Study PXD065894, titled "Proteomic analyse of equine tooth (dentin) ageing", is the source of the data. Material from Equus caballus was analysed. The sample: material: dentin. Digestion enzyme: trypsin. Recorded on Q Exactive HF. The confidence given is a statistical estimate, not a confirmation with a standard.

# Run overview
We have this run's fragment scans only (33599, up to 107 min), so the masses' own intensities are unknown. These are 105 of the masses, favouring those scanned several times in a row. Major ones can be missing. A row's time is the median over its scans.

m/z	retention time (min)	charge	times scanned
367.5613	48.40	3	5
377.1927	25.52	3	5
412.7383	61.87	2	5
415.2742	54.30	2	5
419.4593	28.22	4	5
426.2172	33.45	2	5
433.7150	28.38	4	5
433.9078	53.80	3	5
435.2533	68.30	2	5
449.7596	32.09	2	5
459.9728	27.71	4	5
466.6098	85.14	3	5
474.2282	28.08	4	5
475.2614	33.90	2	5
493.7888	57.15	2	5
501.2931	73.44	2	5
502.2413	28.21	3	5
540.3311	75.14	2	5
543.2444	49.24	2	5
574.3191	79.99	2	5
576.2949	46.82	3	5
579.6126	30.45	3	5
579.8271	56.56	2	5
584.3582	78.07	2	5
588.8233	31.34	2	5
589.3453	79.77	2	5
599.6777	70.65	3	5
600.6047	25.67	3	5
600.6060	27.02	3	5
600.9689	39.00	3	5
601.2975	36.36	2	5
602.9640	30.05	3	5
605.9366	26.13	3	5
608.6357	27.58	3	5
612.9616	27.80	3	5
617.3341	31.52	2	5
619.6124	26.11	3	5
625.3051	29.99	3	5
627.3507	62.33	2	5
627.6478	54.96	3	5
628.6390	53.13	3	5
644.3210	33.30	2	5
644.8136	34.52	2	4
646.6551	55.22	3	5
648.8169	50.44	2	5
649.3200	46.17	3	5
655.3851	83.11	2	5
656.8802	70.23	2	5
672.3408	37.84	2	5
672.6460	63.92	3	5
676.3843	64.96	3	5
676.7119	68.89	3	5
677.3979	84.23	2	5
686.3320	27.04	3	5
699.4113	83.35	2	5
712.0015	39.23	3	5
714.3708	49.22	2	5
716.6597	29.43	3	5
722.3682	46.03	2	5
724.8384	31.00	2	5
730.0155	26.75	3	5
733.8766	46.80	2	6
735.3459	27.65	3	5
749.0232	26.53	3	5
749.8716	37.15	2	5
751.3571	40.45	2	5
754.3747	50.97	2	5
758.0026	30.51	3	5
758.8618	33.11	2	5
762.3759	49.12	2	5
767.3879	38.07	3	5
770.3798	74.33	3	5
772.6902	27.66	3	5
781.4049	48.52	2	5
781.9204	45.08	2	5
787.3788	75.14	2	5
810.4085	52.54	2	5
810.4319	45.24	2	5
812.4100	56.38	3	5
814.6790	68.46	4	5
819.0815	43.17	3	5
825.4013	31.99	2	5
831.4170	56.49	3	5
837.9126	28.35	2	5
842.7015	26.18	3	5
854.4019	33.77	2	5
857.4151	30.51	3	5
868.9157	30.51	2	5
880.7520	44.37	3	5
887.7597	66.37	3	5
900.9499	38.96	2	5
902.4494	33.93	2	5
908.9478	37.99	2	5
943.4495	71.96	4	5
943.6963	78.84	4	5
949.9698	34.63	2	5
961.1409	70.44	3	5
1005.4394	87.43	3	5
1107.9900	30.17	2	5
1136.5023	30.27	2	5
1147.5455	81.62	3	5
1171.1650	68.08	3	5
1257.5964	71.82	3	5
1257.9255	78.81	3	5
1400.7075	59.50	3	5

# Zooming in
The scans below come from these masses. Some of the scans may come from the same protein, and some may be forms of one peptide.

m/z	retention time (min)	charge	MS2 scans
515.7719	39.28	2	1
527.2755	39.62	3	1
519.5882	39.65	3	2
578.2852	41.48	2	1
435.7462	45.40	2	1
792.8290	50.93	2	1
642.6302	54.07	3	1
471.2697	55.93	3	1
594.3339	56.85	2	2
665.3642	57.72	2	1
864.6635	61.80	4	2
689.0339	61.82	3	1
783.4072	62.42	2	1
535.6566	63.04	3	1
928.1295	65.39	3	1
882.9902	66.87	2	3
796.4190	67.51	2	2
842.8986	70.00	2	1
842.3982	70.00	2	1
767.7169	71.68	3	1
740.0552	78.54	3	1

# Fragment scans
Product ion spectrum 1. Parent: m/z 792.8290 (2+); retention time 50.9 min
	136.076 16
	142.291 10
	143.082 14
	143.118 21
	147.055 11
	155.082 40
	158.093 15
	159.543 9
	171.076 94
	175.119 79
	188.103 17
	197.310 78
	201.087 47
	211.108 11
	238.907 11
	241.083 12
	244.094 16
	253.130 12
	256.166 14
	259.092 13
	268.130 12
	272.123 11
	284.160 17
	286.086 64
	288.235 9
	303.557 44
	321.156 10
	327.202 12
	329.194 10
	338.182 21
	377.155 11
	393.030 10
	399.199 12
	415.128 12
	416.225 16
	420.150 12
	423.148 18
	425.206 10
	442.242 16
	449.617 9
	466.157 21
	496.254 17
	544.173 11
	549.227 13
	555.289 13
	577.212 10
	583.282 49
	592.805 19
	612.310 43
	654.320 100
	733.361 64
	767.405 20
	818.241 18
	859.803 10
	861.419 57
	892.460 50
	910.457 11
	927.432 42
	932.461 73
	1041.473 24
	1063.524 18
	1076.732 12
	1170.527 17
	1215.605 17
Peaks accounted for: {"y1": 175.119, "y2": 338.182, "y4": 496.254, "y5": 583.282, "y6": 654.320, "y7": 767.405, "y8": 927.432, "y9": 1041.473, "y10": 1170.527, "b3": 286.086, "b4": 415.128, "b5": 544.173, "b7": 818.241, "y1-NH3": 158.093, "y2-NH3": 321.156, "AAE internal": 272.123, "Y immonium": 136.076}
Assignment: C[Pyro-carbamidomethyl]AAEENC[Carbamidomethyl]LASSAYR
Confidence: 0.70
Other possibilities: nothing close

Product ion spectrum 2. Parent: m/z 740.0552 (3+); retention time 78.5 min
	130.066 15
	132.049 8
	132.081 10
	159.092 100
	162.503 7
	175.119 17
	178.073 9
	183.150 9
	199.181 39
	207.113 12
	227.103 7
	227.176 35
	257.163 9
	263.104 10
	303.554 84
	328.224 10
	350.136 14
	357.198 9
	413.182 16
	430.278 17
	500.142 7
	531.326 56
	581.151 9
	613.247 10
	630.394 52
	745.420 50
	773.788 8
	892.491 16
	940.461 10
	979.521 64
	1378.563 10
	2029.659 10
Peaks accounted for: {"y1": 175.119, "y4": 430.278, "y5": 531.326, "y6": 630.394, "y7": 745.420, "y8": 892.491, "y9": 979.521, "b2": 227.176, "b3": 328.224, "b9": 940.461, "y2-NH3": 257.163, "a2": 199.181, "PE internal": 227.103, "FD internal": 263.104, "SFD internal": 350.136, "PEW internal": 413.182, "PSDSPE internal": 613.247, "W immonium": 159.092}
Assignment: LLTPSDSPEWLSFDVTGVVR
Confidence: 0.99
Other possibilities: nothing close

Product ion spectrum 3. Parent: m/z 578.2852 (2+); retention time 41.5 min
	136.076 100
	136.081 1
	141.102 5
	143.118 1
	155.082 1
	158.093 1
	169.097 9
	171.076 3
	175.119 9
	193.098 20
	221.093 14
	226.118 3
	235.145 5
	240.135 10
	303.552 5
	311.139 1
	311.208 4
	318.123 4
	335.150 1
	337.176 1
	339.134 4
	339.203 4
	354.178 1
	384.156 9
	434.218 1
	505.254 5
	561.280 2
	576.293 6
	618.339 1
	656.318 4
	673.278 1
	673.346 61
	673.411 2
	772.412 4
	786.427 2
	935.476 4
Peaks accounted for: {"y1": 175.119, "y2": 335.150, "y3": 434.218, "y4": 505.254, "y5": 576.293, "y6": 673.346, "y6++": 337.176, "y7": 772.412, "y8": 935.476, "b2": 221.093, "b3": 384.156, "y1-NH3": 158.093, "y2-NH3": 318.123, "y6-NH3": 656.318, "a2": 193.098, "PA-CO internal": 141.102, "PA internal": 169.097, "PAA internal": 240.135, "VPAA internal": 339.203, "Y immonium": 136.076}
Assignment: GYYVPAAVC[Carbamidomethyl]R
Confidence: 0.99
Other possibilities: nothing close

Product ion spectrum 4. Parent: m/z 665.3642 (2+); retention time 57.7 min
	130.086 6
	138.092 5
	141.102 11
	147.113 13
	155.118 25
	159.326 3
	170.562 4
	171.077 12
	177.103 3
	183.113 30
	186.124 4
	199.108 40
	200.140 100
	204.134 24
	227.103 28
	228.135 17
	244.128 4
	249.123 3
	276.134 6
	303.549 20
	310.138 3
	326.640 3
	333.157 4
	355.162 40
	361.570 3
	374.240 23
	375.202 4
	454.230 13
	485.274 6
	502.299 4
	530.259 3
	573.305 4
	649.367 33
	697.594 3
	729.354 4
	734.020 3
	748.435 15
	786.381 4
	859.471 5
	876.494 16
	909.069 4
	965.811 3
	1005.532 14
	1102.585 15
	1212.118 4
Peaks accounted for: {"y1": 147.113, "y2": 204.134, "y4": 374.240, "y5": 502.299, "y6": 649.367, "y7": 748.435, "y8": 876.494, "y9": 1005.532, "y10": 1102.585, "b2": 228.135, "b4": 454.230, "y1-NH3": 130.086, "y2-H2O": 186.124, "y5-NH3": 485.274, "y8-NH3": 859.471, "a2": 200.140, "PE-CO internal": 199.108, "PE internal": 227.103, "FQ internal": 276.134, "FQG internal": 333.157, "PEQ internal": 355.162, "QVF internal": 375.202, "PEQVFQ internal": 729.354}
Assignment: NLPEQVFQGLGK
Confidence: 0.99
Other possibilities: nothing close

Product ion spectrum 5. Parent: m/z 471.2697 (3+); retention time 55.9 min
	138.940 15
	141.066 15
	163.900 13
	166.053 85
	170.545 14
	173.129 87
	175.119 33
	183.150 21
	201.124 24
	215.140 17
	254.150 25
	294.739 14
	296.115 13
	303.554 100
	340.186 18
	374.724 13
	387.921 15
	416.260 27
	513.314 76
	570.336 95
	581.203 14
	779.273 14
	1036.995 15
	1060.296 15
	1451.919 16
Peaks accounted for: {"y1": 175.119, "y3": 416.260, "y4": 513.314, "y5": 570.336, "b2": 201.124, "b3-H2O": 254.150, "a2": 173.129}
Assignment: LSALSADALGPLQR
Confidence: 0.90
Other possibilities: nothing close

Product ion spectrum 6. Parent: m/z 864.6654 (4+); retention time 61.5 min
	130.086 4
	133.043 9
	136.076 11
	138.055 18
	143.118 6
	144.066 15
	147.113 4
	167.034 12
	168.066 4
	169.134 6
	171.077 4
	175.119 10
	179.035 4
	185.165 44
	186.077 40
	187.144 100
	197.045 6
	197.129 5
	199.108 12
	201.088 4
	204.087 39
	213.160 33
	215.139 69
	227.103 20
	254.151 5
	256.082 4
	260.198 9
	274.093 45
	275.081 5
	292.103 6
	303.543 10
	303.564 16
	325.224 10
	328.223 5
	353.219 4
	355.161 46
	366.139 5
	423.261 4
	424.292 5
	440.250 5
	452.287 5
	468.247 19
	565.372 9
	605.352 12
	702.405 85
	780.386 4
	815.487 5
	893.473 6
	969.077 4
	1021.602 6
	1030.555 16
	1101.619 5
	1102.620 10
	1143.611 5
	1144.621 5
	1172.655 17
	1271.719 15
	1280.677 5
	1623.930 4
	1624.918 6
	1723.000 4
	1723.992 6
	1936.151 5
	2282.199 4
Peaks accounted for: {"y1": 147.113, "y2": 260.198, "y3": 423.261, "y6": 780.386, "y7": 893.473, "y9": 1143.611, "y10": 1280.677, "b2": 215.139, "b3": 328.223, "y1-NH3": 130.086, "b2-H2O": 197.129, "a2": 187.144, "PEQ internal": 355.161, "LPEQ internal": 468.247, "C(cam) immonium": 133.043, "Y immonium": 136.076, "y9 isotope": 1144.621}
Assignment: TILPEQIC[Carbamidomethyl]NAEEDDDSTLEHLHLENNYIK via the M+2 peak
Confidence: 0.85
Other possibilities: nothing close

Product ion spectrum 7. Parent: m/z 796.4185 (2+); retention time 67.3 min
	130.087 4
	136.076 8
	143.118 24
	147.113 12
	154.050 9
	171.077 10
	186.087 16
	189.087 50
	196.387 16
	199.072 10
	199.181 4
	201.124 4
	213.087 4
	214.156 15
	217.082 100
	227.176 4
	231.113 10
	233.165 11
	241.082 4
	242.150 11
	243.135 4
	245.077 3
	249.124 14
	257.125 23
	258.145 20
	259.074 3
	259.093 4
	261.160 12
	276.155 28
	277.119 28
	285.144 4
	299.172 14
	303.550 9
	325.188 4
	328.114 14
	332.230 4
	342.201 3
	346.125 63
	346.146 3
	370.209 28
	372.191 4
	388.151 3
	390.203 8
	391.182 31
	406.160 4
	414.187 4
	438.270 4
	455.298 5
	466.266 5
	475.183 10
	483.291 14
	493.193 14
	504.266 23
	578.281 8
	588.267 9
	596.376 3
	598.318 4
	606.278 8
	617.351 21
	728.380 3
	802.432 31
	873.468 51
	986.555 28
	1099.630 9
Peaks accounted for: {"y1": 147.113, "y2": 276.155, "y3": 391.182, "y4": 504.266, "y5": 617.351, "y7": 802.432, "y8": 873.468, "y9": 986.555, "y10": 1099.630, "b2": 217.082, "b3": 346.125, "b4": 493.193, "b5": 606.278, "y1-NH3": 130.087, "y2-H2O": 258.145, "y6-NH3": 728.380, "b2-H2O": 199.072, "b3-H2O": 328.114, "b4-H2O": 475.183, "b5-H2O": 588.267, "a2": 189.087, "a5": 578.281, "GQ internal": 186.087, "LI-CO internal": 199.181, "QL-CO internal": 214.156, "LI internal": 227.176, "FL-CO internal": 233.165, "EE-H2O internal": 241.082, "QL internal": 242.150, "DE internal": 245.077, "EF-CO internal": 249.124, "AGQ internal": 257.125, "EE internal": 259.093, "FL internal": 261.160, "EF internal": 277.119, "GQL internal": 299.172, "LLD internal": 342.201, "IAGQ internal": 370.209, "EFL-H2O internal": 372.191, "EEF-H2O internal": 388.151, "EFL internal": 390.203, "EEF internal": 406.160}
Assignment: SEEFLIAGQLLDEK
Confidence: 0.99
Other possibilities: nothing close

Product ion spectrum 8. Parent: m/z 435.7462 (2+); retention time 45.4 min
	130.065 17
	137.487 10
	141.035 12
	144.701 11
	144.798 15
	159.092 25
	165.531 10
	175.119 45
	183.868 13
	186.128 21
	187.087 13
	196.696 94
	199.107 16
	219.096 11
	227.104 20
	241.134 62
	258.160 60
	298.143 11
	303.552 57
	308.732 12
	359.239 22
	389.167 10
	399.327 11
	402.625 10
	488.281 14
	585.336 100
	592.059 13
Peaks accounted for: {"y1": 175.119, "y3": 359.239, "y4": 488.281, "y5": 585.336, "a2": 258.160, "W immonium": 159.092}
Assignment: WVPELAR
Confidence: 0.80
Other possibilities: nothing close

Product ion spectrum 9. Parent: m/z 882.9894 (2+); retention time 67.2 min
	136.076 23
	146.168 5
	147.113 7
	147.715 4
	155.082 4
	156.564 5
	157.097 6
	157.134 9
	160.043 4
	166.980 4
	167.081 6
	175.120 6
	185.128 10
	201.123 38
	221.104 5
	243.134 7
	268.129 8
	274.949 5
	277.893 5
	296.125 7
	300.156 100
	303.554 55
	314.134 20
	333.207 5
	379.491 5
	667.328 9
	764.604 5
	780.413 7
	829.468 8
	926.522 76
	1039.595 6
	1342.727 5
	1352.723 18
Peaks accounted for: {"y1": 147.113, "y7": 829.468, "y8": 926.522, "y9": 1039.595, "y12": 1352.723, "b2": 185.128, "b3": 300.156, "a2": 157.134, "EL internal": 243.134, "PSE-H2O internal": 296.125, "PSE internal": 314.134, "PPTLEE internal": 667.328}
Assignment: LADIPSELPPTLEELK
Confidence: 0.90
Other possibilities: nothing close

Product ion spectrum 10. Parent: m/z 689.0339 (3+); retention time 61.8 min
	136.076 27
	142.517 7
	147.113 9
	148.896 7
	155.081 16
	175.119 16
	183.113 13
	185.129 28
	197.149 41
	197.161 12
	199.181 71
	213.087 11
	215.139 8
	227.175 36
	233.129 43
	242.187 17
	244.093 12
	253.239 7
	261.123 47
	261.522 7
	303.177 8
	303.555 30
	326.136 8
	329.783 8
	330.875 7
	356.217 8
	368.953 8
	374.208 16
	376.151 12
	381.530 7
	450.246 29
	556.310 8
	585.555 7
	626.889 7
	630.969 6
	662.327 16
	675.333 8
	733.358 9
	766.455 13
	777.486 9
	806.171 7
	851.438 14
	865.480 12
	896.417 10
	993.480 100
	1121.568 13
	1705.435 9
Peaks accounted for: {"y1": 175.119, "y2": 303.177, "y3": 450.246, "y5": 662.327, "y6": 733.358, "y7": 896.417, "y8": 993.480, "y9": 1121.568, "b2": 227.175, "b3": 356.217, "a2": 199.181, "DP internal": 213.087, "PY-CO internal": 233.129, "LK internal": 242.187, "PY internal": 261.123, "PYL internal": 374.208, "DPY internal": 376.151, "Y immonium": 136.076}
Assignment: LLEVDPYLKPYAPDFQR via the M+1 peak
Confidence: 0.99
Other possibilities: nothing close

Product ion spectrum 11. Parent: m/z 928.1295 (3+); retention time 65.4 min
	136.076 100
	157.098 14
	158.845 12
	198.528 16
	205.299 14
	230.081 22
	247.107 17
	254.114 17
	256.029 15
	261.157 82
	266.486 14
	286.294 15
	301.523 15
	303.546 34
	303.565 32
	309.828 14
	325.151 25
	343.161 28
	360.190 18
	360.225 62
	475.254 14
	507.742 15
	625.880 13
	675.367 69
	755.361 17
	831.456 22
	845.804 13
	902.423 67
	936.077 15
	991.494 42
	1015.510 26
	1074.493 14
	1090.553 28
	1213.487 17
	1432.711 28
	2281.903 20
Peaks accounted for: {"y3": 261.157, "y4": 360.225, "y5": 475.254, "y7": 675.367, "y9": 831.456, "y10": 991.494, "y11": 1090.553, "y15": 1432.711, "b7": 755.361, "b8": 902.423, "b9": 1015.510, "GV internal": 157.098, "APSS internal": 343.161, "Y immonium": 136.076}
Assignment: GPDKDIEFIYTAPSSAVC[Carbamidomethyl]GVSLDVGGK
Confidence: 0.90
Other possibilities: nothing close

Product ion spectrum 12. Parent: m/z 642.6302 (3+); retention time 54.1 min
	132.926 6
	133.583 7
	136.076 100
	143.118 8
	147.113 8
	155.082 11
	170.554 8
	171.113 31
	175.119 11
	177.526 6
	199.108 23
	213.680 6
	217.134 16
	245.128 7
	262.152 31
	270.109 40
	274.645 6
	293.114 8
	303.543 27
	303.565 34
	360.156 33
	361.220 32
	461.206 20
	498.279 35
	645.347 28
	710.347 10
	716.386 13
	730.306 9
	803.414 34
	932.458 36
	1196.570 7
Peaks accounted for: {"y1": 175.119, "y2": 262.152, "y3": 361.220, "y4": 498.279, "y5": 645.347, "y6": 716.386, "y7": 803.414, "y8": 932.458, "y10": 1196.570, "b2": 199.108, "b4": 461.206, "b7": 730.306, "a2": 171.113, "PG internal": 155.082, "PF-CO internal": 217.134, "PF internal": 245.128, "DPG internal": 270.109, "YE internal": 293.114, "PFD internal": 360.156, "Y immonium": 136.076}
Assignment: TPFDPGDTYESAFHVSR
Confidence: 0.99
Other possibilities: nothing close

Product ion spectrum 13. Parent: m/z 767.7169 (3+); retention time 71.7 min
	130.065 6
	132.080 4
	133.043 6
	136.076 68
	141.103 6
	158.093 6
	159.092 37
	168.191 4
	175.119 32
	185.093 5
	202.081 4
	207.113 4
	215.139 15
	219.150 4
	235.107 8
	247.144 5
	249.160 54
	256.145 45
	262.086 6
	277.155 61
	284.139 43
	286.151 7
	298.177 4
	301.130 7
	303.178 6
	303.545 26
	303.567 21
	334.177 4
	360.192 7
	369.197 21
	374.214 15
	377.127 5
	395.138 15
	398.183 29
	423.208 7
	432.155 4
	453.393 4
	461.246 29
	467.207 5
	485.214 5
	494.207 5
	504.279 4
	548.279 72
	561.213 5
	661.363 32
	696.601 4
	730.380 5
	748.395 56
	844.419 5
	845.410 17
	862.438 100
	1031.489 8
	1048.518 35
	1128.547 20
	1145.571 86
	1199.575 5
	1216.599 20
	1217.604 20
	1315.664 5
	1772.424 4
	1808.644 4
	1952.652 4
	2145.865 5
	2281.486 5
Peaks accounted for: {"y1": 175.119, "y2": 303.178, "y3": 374.214, "y4": 461.246, "y5": 548.279, "y6": 661.363, "y7": 748.395, "y8": 862.438, "y9": 1048.518, "y10": 1145.571, "y11": 1216.599, "y12": 1315.664, "b2": 277.155, "y1-NH3": 158.093, "y2-NH3": 286.151, "y7-H2O": 730.380, "y8-H2O": 844.419, "y8-NH3": 845.410, "y8-NH3++": 423.208, "y9-NH3": 1031.489, "y10-NH3": 1128.547, "y11-NH3": 1199.575, "a2": 249.160, "NS internal": 202.081, "SF-CO internal": 207.113, "IT internal": 215.139, "FV-CO internal": 219.150, "SF internal": 235.107, "FV internal": 247.144, "PW-CO internal": 256.145, "TC[Carbamidomethyl] internal": 262.086, "PW internal": 284.139, "WN internal": 301.130, "SFV internal": 334.177, "C[Carbamidomethyl]SF-H2O internal": 377.127, "C[Carbamidomethyl]SF internal": 395.138, "PWN internal": 398.183, "PWNS internal": 485.214, "C[Carbamidomethyl]SFV internal": 494.207, "C(cam) immonium": 133.043, "Y immonium": 136.076, "W immonium": 159.092, "y11 isotope": 1217.604}
Assignment: LYITTC[Carbamidomethyl]SFVAPWNSLSSAQR
Confidence: 0.99
Other possibilities: nothing close

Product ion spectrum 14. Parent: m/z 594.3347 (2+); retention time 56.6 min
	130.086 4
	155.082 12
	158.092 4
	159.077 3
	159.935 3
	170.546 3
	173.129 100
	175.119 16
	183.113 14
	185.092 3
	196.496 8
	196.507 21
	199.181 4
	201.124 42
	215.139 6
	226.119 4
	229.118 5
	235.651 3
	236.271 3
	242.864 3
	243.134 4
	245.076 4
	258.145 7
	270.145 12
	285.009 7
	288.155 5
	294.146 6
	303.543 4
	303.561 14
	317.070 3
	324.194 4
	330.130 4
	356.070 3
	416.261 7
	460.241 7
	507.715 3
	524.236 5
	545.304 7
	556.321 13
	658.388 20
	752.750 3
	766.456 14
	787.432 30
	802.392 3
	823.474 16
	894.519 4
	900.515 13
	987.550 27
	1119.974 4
Peaks accounted for: {"y1": 175.119, "y3": 416.261, "y4": 545.304, "y5": 658.388, "y6": 787.432, "y7": 900.515, "y8": 987.550, "b2": 201.124, "b3": 288.155, "y1-NH3": 158.092, "b2-H2O": 183.113, "b3-H2O": 270.145, "a2": 173.129, "LE-CO internal": 215.139, "LE internal": 243.134}
Assignment: SLSLELEQLR
Confidence: 0.99
Other possibilities: nothing close

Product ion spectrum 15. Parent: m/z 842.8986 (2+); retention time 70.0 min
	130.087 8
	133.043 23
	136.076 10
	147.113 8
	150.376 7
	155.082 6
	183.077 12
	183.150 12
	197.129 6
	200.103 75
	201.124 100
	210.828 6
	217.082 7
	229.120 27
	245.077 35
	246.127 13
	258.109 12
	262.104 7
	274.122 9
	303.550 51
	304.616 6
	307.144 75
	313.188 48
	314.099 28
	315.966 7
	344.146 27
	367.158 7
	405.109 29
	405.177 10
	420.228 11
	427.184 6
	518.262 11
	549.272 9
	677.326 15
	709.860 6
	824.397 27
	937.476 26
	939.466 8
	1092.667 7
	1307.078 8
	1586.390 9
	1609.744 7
Peaks accounted for: {"y1": 147.113, "y2": 307.144, "y3": 420.228, "y4": 549.272, "y6": 677.326, "y7": 824.397, "y8": 937.476, "b2": 229.120, "b3": 344.146, "y1-NH3": 130.087, "a2": 201.124, "DE-CO internal": 217.082, "DE internal": 245.077, "C[Carbamidomethyl]I-CO internal": 246.127, "GAE internal": 258.109, "C[Carbamidomethyl]I internal": 274.122, "DEC[Carbamidomethyl] internal": 405.109, "FGAE internal": 405.177, "C(cam) immonium": 133.043}
Assignment: DIDEC[Carbamidomethyl]ILFGAEIC[Carbamidomethyl]K via the M+2 peak
Confidence: 0.99
Other possibilities: nothing close

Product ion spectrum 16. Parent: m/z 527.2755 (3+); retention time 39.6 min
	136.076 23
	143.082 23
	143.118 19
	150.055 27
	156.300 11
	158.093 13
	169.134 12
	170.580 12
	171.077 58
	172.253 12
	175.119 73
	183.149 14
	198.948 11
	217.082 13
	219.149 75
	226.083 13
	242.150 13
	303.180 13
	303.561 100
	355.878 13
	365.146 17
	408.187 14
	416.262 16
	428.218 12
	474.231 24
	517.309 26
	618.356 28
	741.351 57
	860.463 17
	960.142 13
Peaks accounted for: {"y1": 175.119, "y2": 303.180, "y3": 416.262, "y4": 517.309, "y5": 618.356, "y7": 860.463, "y1-NH3": 158.093, "b5-H2O": 474.231, "a2": 219.149}
Assignment: FVGTSEVNQTTLQR
Confidence: 0.90
Other possibilities: nothing close

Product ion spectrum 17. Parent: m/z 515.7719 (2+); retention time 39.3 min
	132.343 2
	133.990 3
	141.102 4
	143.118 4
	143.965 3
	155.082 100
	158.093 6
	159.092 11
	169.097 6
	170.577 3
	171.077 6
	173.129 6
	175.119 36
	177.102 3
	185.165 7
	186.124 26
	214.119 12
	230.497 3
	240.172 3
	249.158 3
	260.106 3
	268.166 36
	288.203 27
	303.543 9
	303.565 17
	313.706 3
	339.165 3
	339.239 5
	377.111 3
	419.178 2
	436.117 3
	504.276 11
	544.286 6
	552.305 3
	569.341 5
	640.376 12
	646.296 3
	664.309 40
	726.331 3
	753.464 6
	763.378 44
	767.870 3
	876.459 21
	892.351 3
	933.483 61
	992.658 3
Peaks accounted for: {"y1": 175.119, "y2": 288.203, "y4": 504.276, "y5": 664.309, "y6": 763.378, "y7": 876.459, "y8": 933.483, "b2": 155.082, "b3": 268.166, "y1-NH3": 158.093, "y5-H2O": 646.296, "a3": 240.172, "VC[Carbamidomethyl] internal": 260.106, "C[Carbamidomethyl]SE internal": 377.111}
Assignment: PGLVC[Carbamidomethyl]SELR
Confidence: 0.99
Other possibilities: nothing close

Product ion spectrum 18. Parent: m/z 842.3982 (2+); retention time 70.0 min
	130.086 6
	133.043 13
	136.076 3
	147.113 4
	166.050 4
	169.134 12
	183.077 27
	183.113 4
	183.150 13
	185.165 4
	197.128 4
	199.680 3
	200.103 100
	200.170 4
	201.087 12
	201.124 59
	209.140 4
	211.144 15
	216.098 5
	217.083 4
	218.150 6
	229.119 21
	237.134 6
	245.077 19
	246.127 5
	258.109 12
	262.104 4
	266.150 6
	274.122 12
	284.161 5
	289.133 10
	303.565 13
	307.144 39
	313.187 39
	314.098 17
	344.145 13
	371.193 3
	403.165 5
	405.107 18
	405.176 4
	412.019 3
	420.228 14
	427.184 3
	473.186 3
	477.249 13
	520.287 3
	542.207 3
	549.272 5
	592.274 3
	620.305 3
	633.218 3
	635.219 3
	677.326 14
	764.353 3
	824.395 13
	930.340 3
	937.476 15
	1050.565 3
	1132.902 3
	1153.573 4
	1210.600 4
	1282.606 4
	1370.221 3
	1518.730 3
Peaks accounted for: {"y1": 147.113, "y2": 307.144, "y3": 420.228, "y4": 549.272, "y5": 620.305, "y6": 677.326, "y7": 824.395, "y8": 937.476, "y9": 1050.565, "y10": 1210.600, "b2": 229.119, "b3": 344.145, "b4": 473.186, "b5": 633.218, "y1-NH3": 130.086, "y2-H2O": 289.133, "a2": 201.124, "GAE internal": 258.109, "GAEI internal": 371.193, "EC[Carbamidomethyl]I internal": 403.165, "DEC[Carbamidomethyl] internal": 405.107, "FGAE internal": 405.176, "C(cam) immonium": 133.043}
Assignment: DIDEC[Carbamidomethyl]ILFGAEIC[Carbamidomethyl]K via the M+1 peak
Confidence: 0.99
Other possibilities: nothing close

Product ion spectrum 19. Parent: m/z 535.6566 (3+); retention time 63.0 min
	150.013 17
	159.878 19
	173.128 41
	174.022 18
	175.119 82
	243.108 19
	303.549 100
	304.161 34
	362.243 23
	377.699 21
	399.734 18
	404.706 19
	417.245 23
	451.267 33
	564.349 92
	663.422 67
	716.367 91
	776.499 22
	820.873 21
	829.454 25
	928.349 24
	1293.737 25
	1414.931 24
Peaks accounted for: {"y1": 175.119, "y2": 304.161, "y3": 417.245, "y6": 716.367, "y7": 829.454, "b4": 451.267, "b5": 564.349, "b6": 663.422, "b7": 776.499, "a2": 173.128, "NQ internal": 243.108}
Assignment: SLLHLVLIGNQIER
Confidence: 0.99
Other possibilities: nothing close

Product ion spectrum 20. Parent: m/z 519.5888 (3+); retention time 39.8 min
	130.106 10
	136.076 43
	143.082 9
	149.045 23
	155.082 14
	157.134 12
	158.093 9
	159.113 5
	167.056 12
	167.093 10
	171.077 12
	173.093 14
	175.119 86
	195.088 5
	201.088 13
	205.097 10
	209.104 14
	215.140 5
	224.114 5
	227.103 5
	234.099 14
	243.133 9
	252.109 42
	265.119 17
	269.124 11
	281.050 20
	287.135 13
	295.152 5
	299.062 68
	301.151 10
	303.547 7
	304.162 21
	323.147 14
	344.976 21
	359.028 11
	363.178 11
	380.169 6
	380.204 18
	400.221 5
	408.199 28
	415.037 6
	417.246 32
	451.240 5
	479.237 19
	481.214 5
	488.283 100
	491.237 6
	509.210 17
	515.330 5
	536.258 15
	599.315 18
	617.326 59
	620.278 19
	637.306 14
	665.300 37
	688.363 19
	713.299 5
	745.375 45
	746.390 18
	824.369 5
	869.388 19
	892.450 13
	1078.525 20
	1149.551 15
Peaks accounted for: {"y1": 175.119, "y2": 304.162, "y3": 417.246, "y4": 488.283, "y5": 617.326, "y6": 688.363, "y8": 892.450, "y10": 1078.525, "y11": 1149.551, "b4": 408.199, "b5": 479.237, "b6": 536.258, "b7": 665.300, "b9": 869.388, "y1-NH3": 158.093, "y2-NH3": 287.135, "y3-NH3": 400.221, "y5-H2O": 599.315, "a4": 380.204, "a5": 451.240, "a7": 637.306, "GH-CO internal": 167.093, "AE-CO internal": 173.093, "GH internal": 195.088, "AE internal": 201.088, "FG internal": 205.097, "HA internal": 209.104, "LE-CO internal": 215.140, "LE internal": 243.133, "GGH internal": 252.109, "GGHA internal": 323.147}
Assignment: [Carbamidomethyl]-VGGHAGEFGAEALER
Confidence: 0.65
Other possibilities: VGGH[Carbamidomethyl]AGEFGAEALER (confidence 0.10)

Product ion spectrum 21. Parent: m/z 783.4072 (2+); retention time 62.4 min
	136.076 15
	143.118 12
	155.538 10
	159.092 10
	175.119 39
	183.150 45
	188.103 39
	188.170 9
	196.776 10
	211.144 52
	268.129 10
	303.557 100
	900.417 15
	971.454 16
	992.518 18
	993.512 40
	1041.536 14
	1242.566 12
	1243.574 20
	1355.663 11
Peaks accounted for: {"y1": 175.119, "y7": 900.417, "y8": 971.454, "y11": 1242.566, "y12": 1355.663, "b2": 211.144, "b10-NH3": 1041.536, "a2": 183.150, "Y immonium": 136.076}
Assignment: LPIGDVATQYFADR
Confidence: 0.90
Other possibilities: nothing close

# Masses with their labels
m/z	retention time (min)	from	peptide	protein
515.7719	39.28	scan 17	PGLVC[Carbamidomethyl]SELR	COL5A3
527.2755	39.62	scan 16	FVGTSEVNQTTLQR	TIMP1
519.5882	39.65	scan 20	[Carbamidomethyl]-VGGHAGEFGAEALER (uncertain)	a variant or close relative of HBA, if the peptide is right
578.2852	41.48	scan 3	GYYVPAAVC[Carbamidomethyl]R	SPP2
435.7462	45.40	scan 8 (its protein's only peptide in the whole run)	WVPELAR (uncertain)	MFGE8, if the peptide is right (rests on one peptide)
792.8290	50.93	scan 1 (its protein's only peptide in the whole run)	C[Pyro-carbamidomethyl]AAEENC[Carbamidomethyl]LASSAYR (uncertain)	LOX, if the peptide is right (rests on one peptide)
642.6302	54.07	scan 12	TPFDPGDTYESAFHVSR	SERPINA3
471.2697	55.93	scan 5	LSALSADALGPLQR	IGFALS
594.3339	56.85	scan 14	SLSLELEQLR	COL5A3
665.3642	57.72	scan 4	NLPEQVFQGLGK	IGFALS
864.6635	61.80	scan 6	TILPEQIC[Carbamidomethyl]NAEEDDDSTLEHLHLENNYIK via the M+2 peak	ECM2
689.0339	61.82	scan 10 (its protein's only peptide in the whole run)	LLEVDPYLKPYAPDFQR via the M+1 peak	GBE1 (rests on one peptide)
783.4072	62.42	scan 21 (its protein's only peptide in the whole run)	LPIGDVATQYFADR	CCT7 (rests on one peptide)
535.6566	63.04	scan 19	SLLHLVLIGNQIER	ECM2
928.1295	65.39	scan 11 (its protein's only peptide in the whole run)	GPDKDIEFIYTAPSSAVC[Carbamidomethyl]GVSLDVGGK	TIMP2 (rests on one peptide)
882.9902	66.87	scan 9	LADIPSELPPTLEELK	ECM2
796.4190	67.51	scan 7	SEEFLIAGQLLDEK	TIMP1
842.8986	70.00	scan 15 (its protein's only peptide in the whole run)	DIDEC[Carbamidomethyl]ILFGAEIC[Carbamidomethyl]K via the M+2 peak	LTBP3 (rests on one peptide)
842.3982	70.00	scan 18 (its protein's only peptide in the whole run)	DIDEC[Carbamidomethyl]ILFGAEIC[Carbamidomethyl]K via the M+1 peak	LTBP3 (rests on one peptide)
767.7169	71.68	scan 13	LYITTC[Carbamidomethyl]SFVAPWNSLSSAQR	TIMP1
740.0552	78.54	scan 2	LLTPSDSPEWLSFDVTGVVR	TGFB1

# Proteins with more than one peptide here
- Scans 4 and 5: 2 peptides of Insulin-like growth factor-binding protein complex acid labile subunit (IGFALS, A0A3Q2LBE4). These scans cover residues 614-625 and 708-721 of its 843 residues.
- Scans 6, 9 and 19: 3 peptides of Extracellular matrix protein 2 (ECM2, A0A9L0T2T3). These scans cover residues 468-483, 620-633 and 708-736 of its 762 residues.
- Scans 7, 13 and 16: 3 peptides of Metalloproteinase inhibitor 1 (TIMP1, O02722). These scans cover residues 46-59 and 103-136 of its 207 residues.
- Scans 14 and 17: 2 peptides of Collagen type V alpha 3 chain (COL5A3, A0A9L0S3F4). These scans cover residues 1523-1532 and 1541-1549 of its 1746 residues.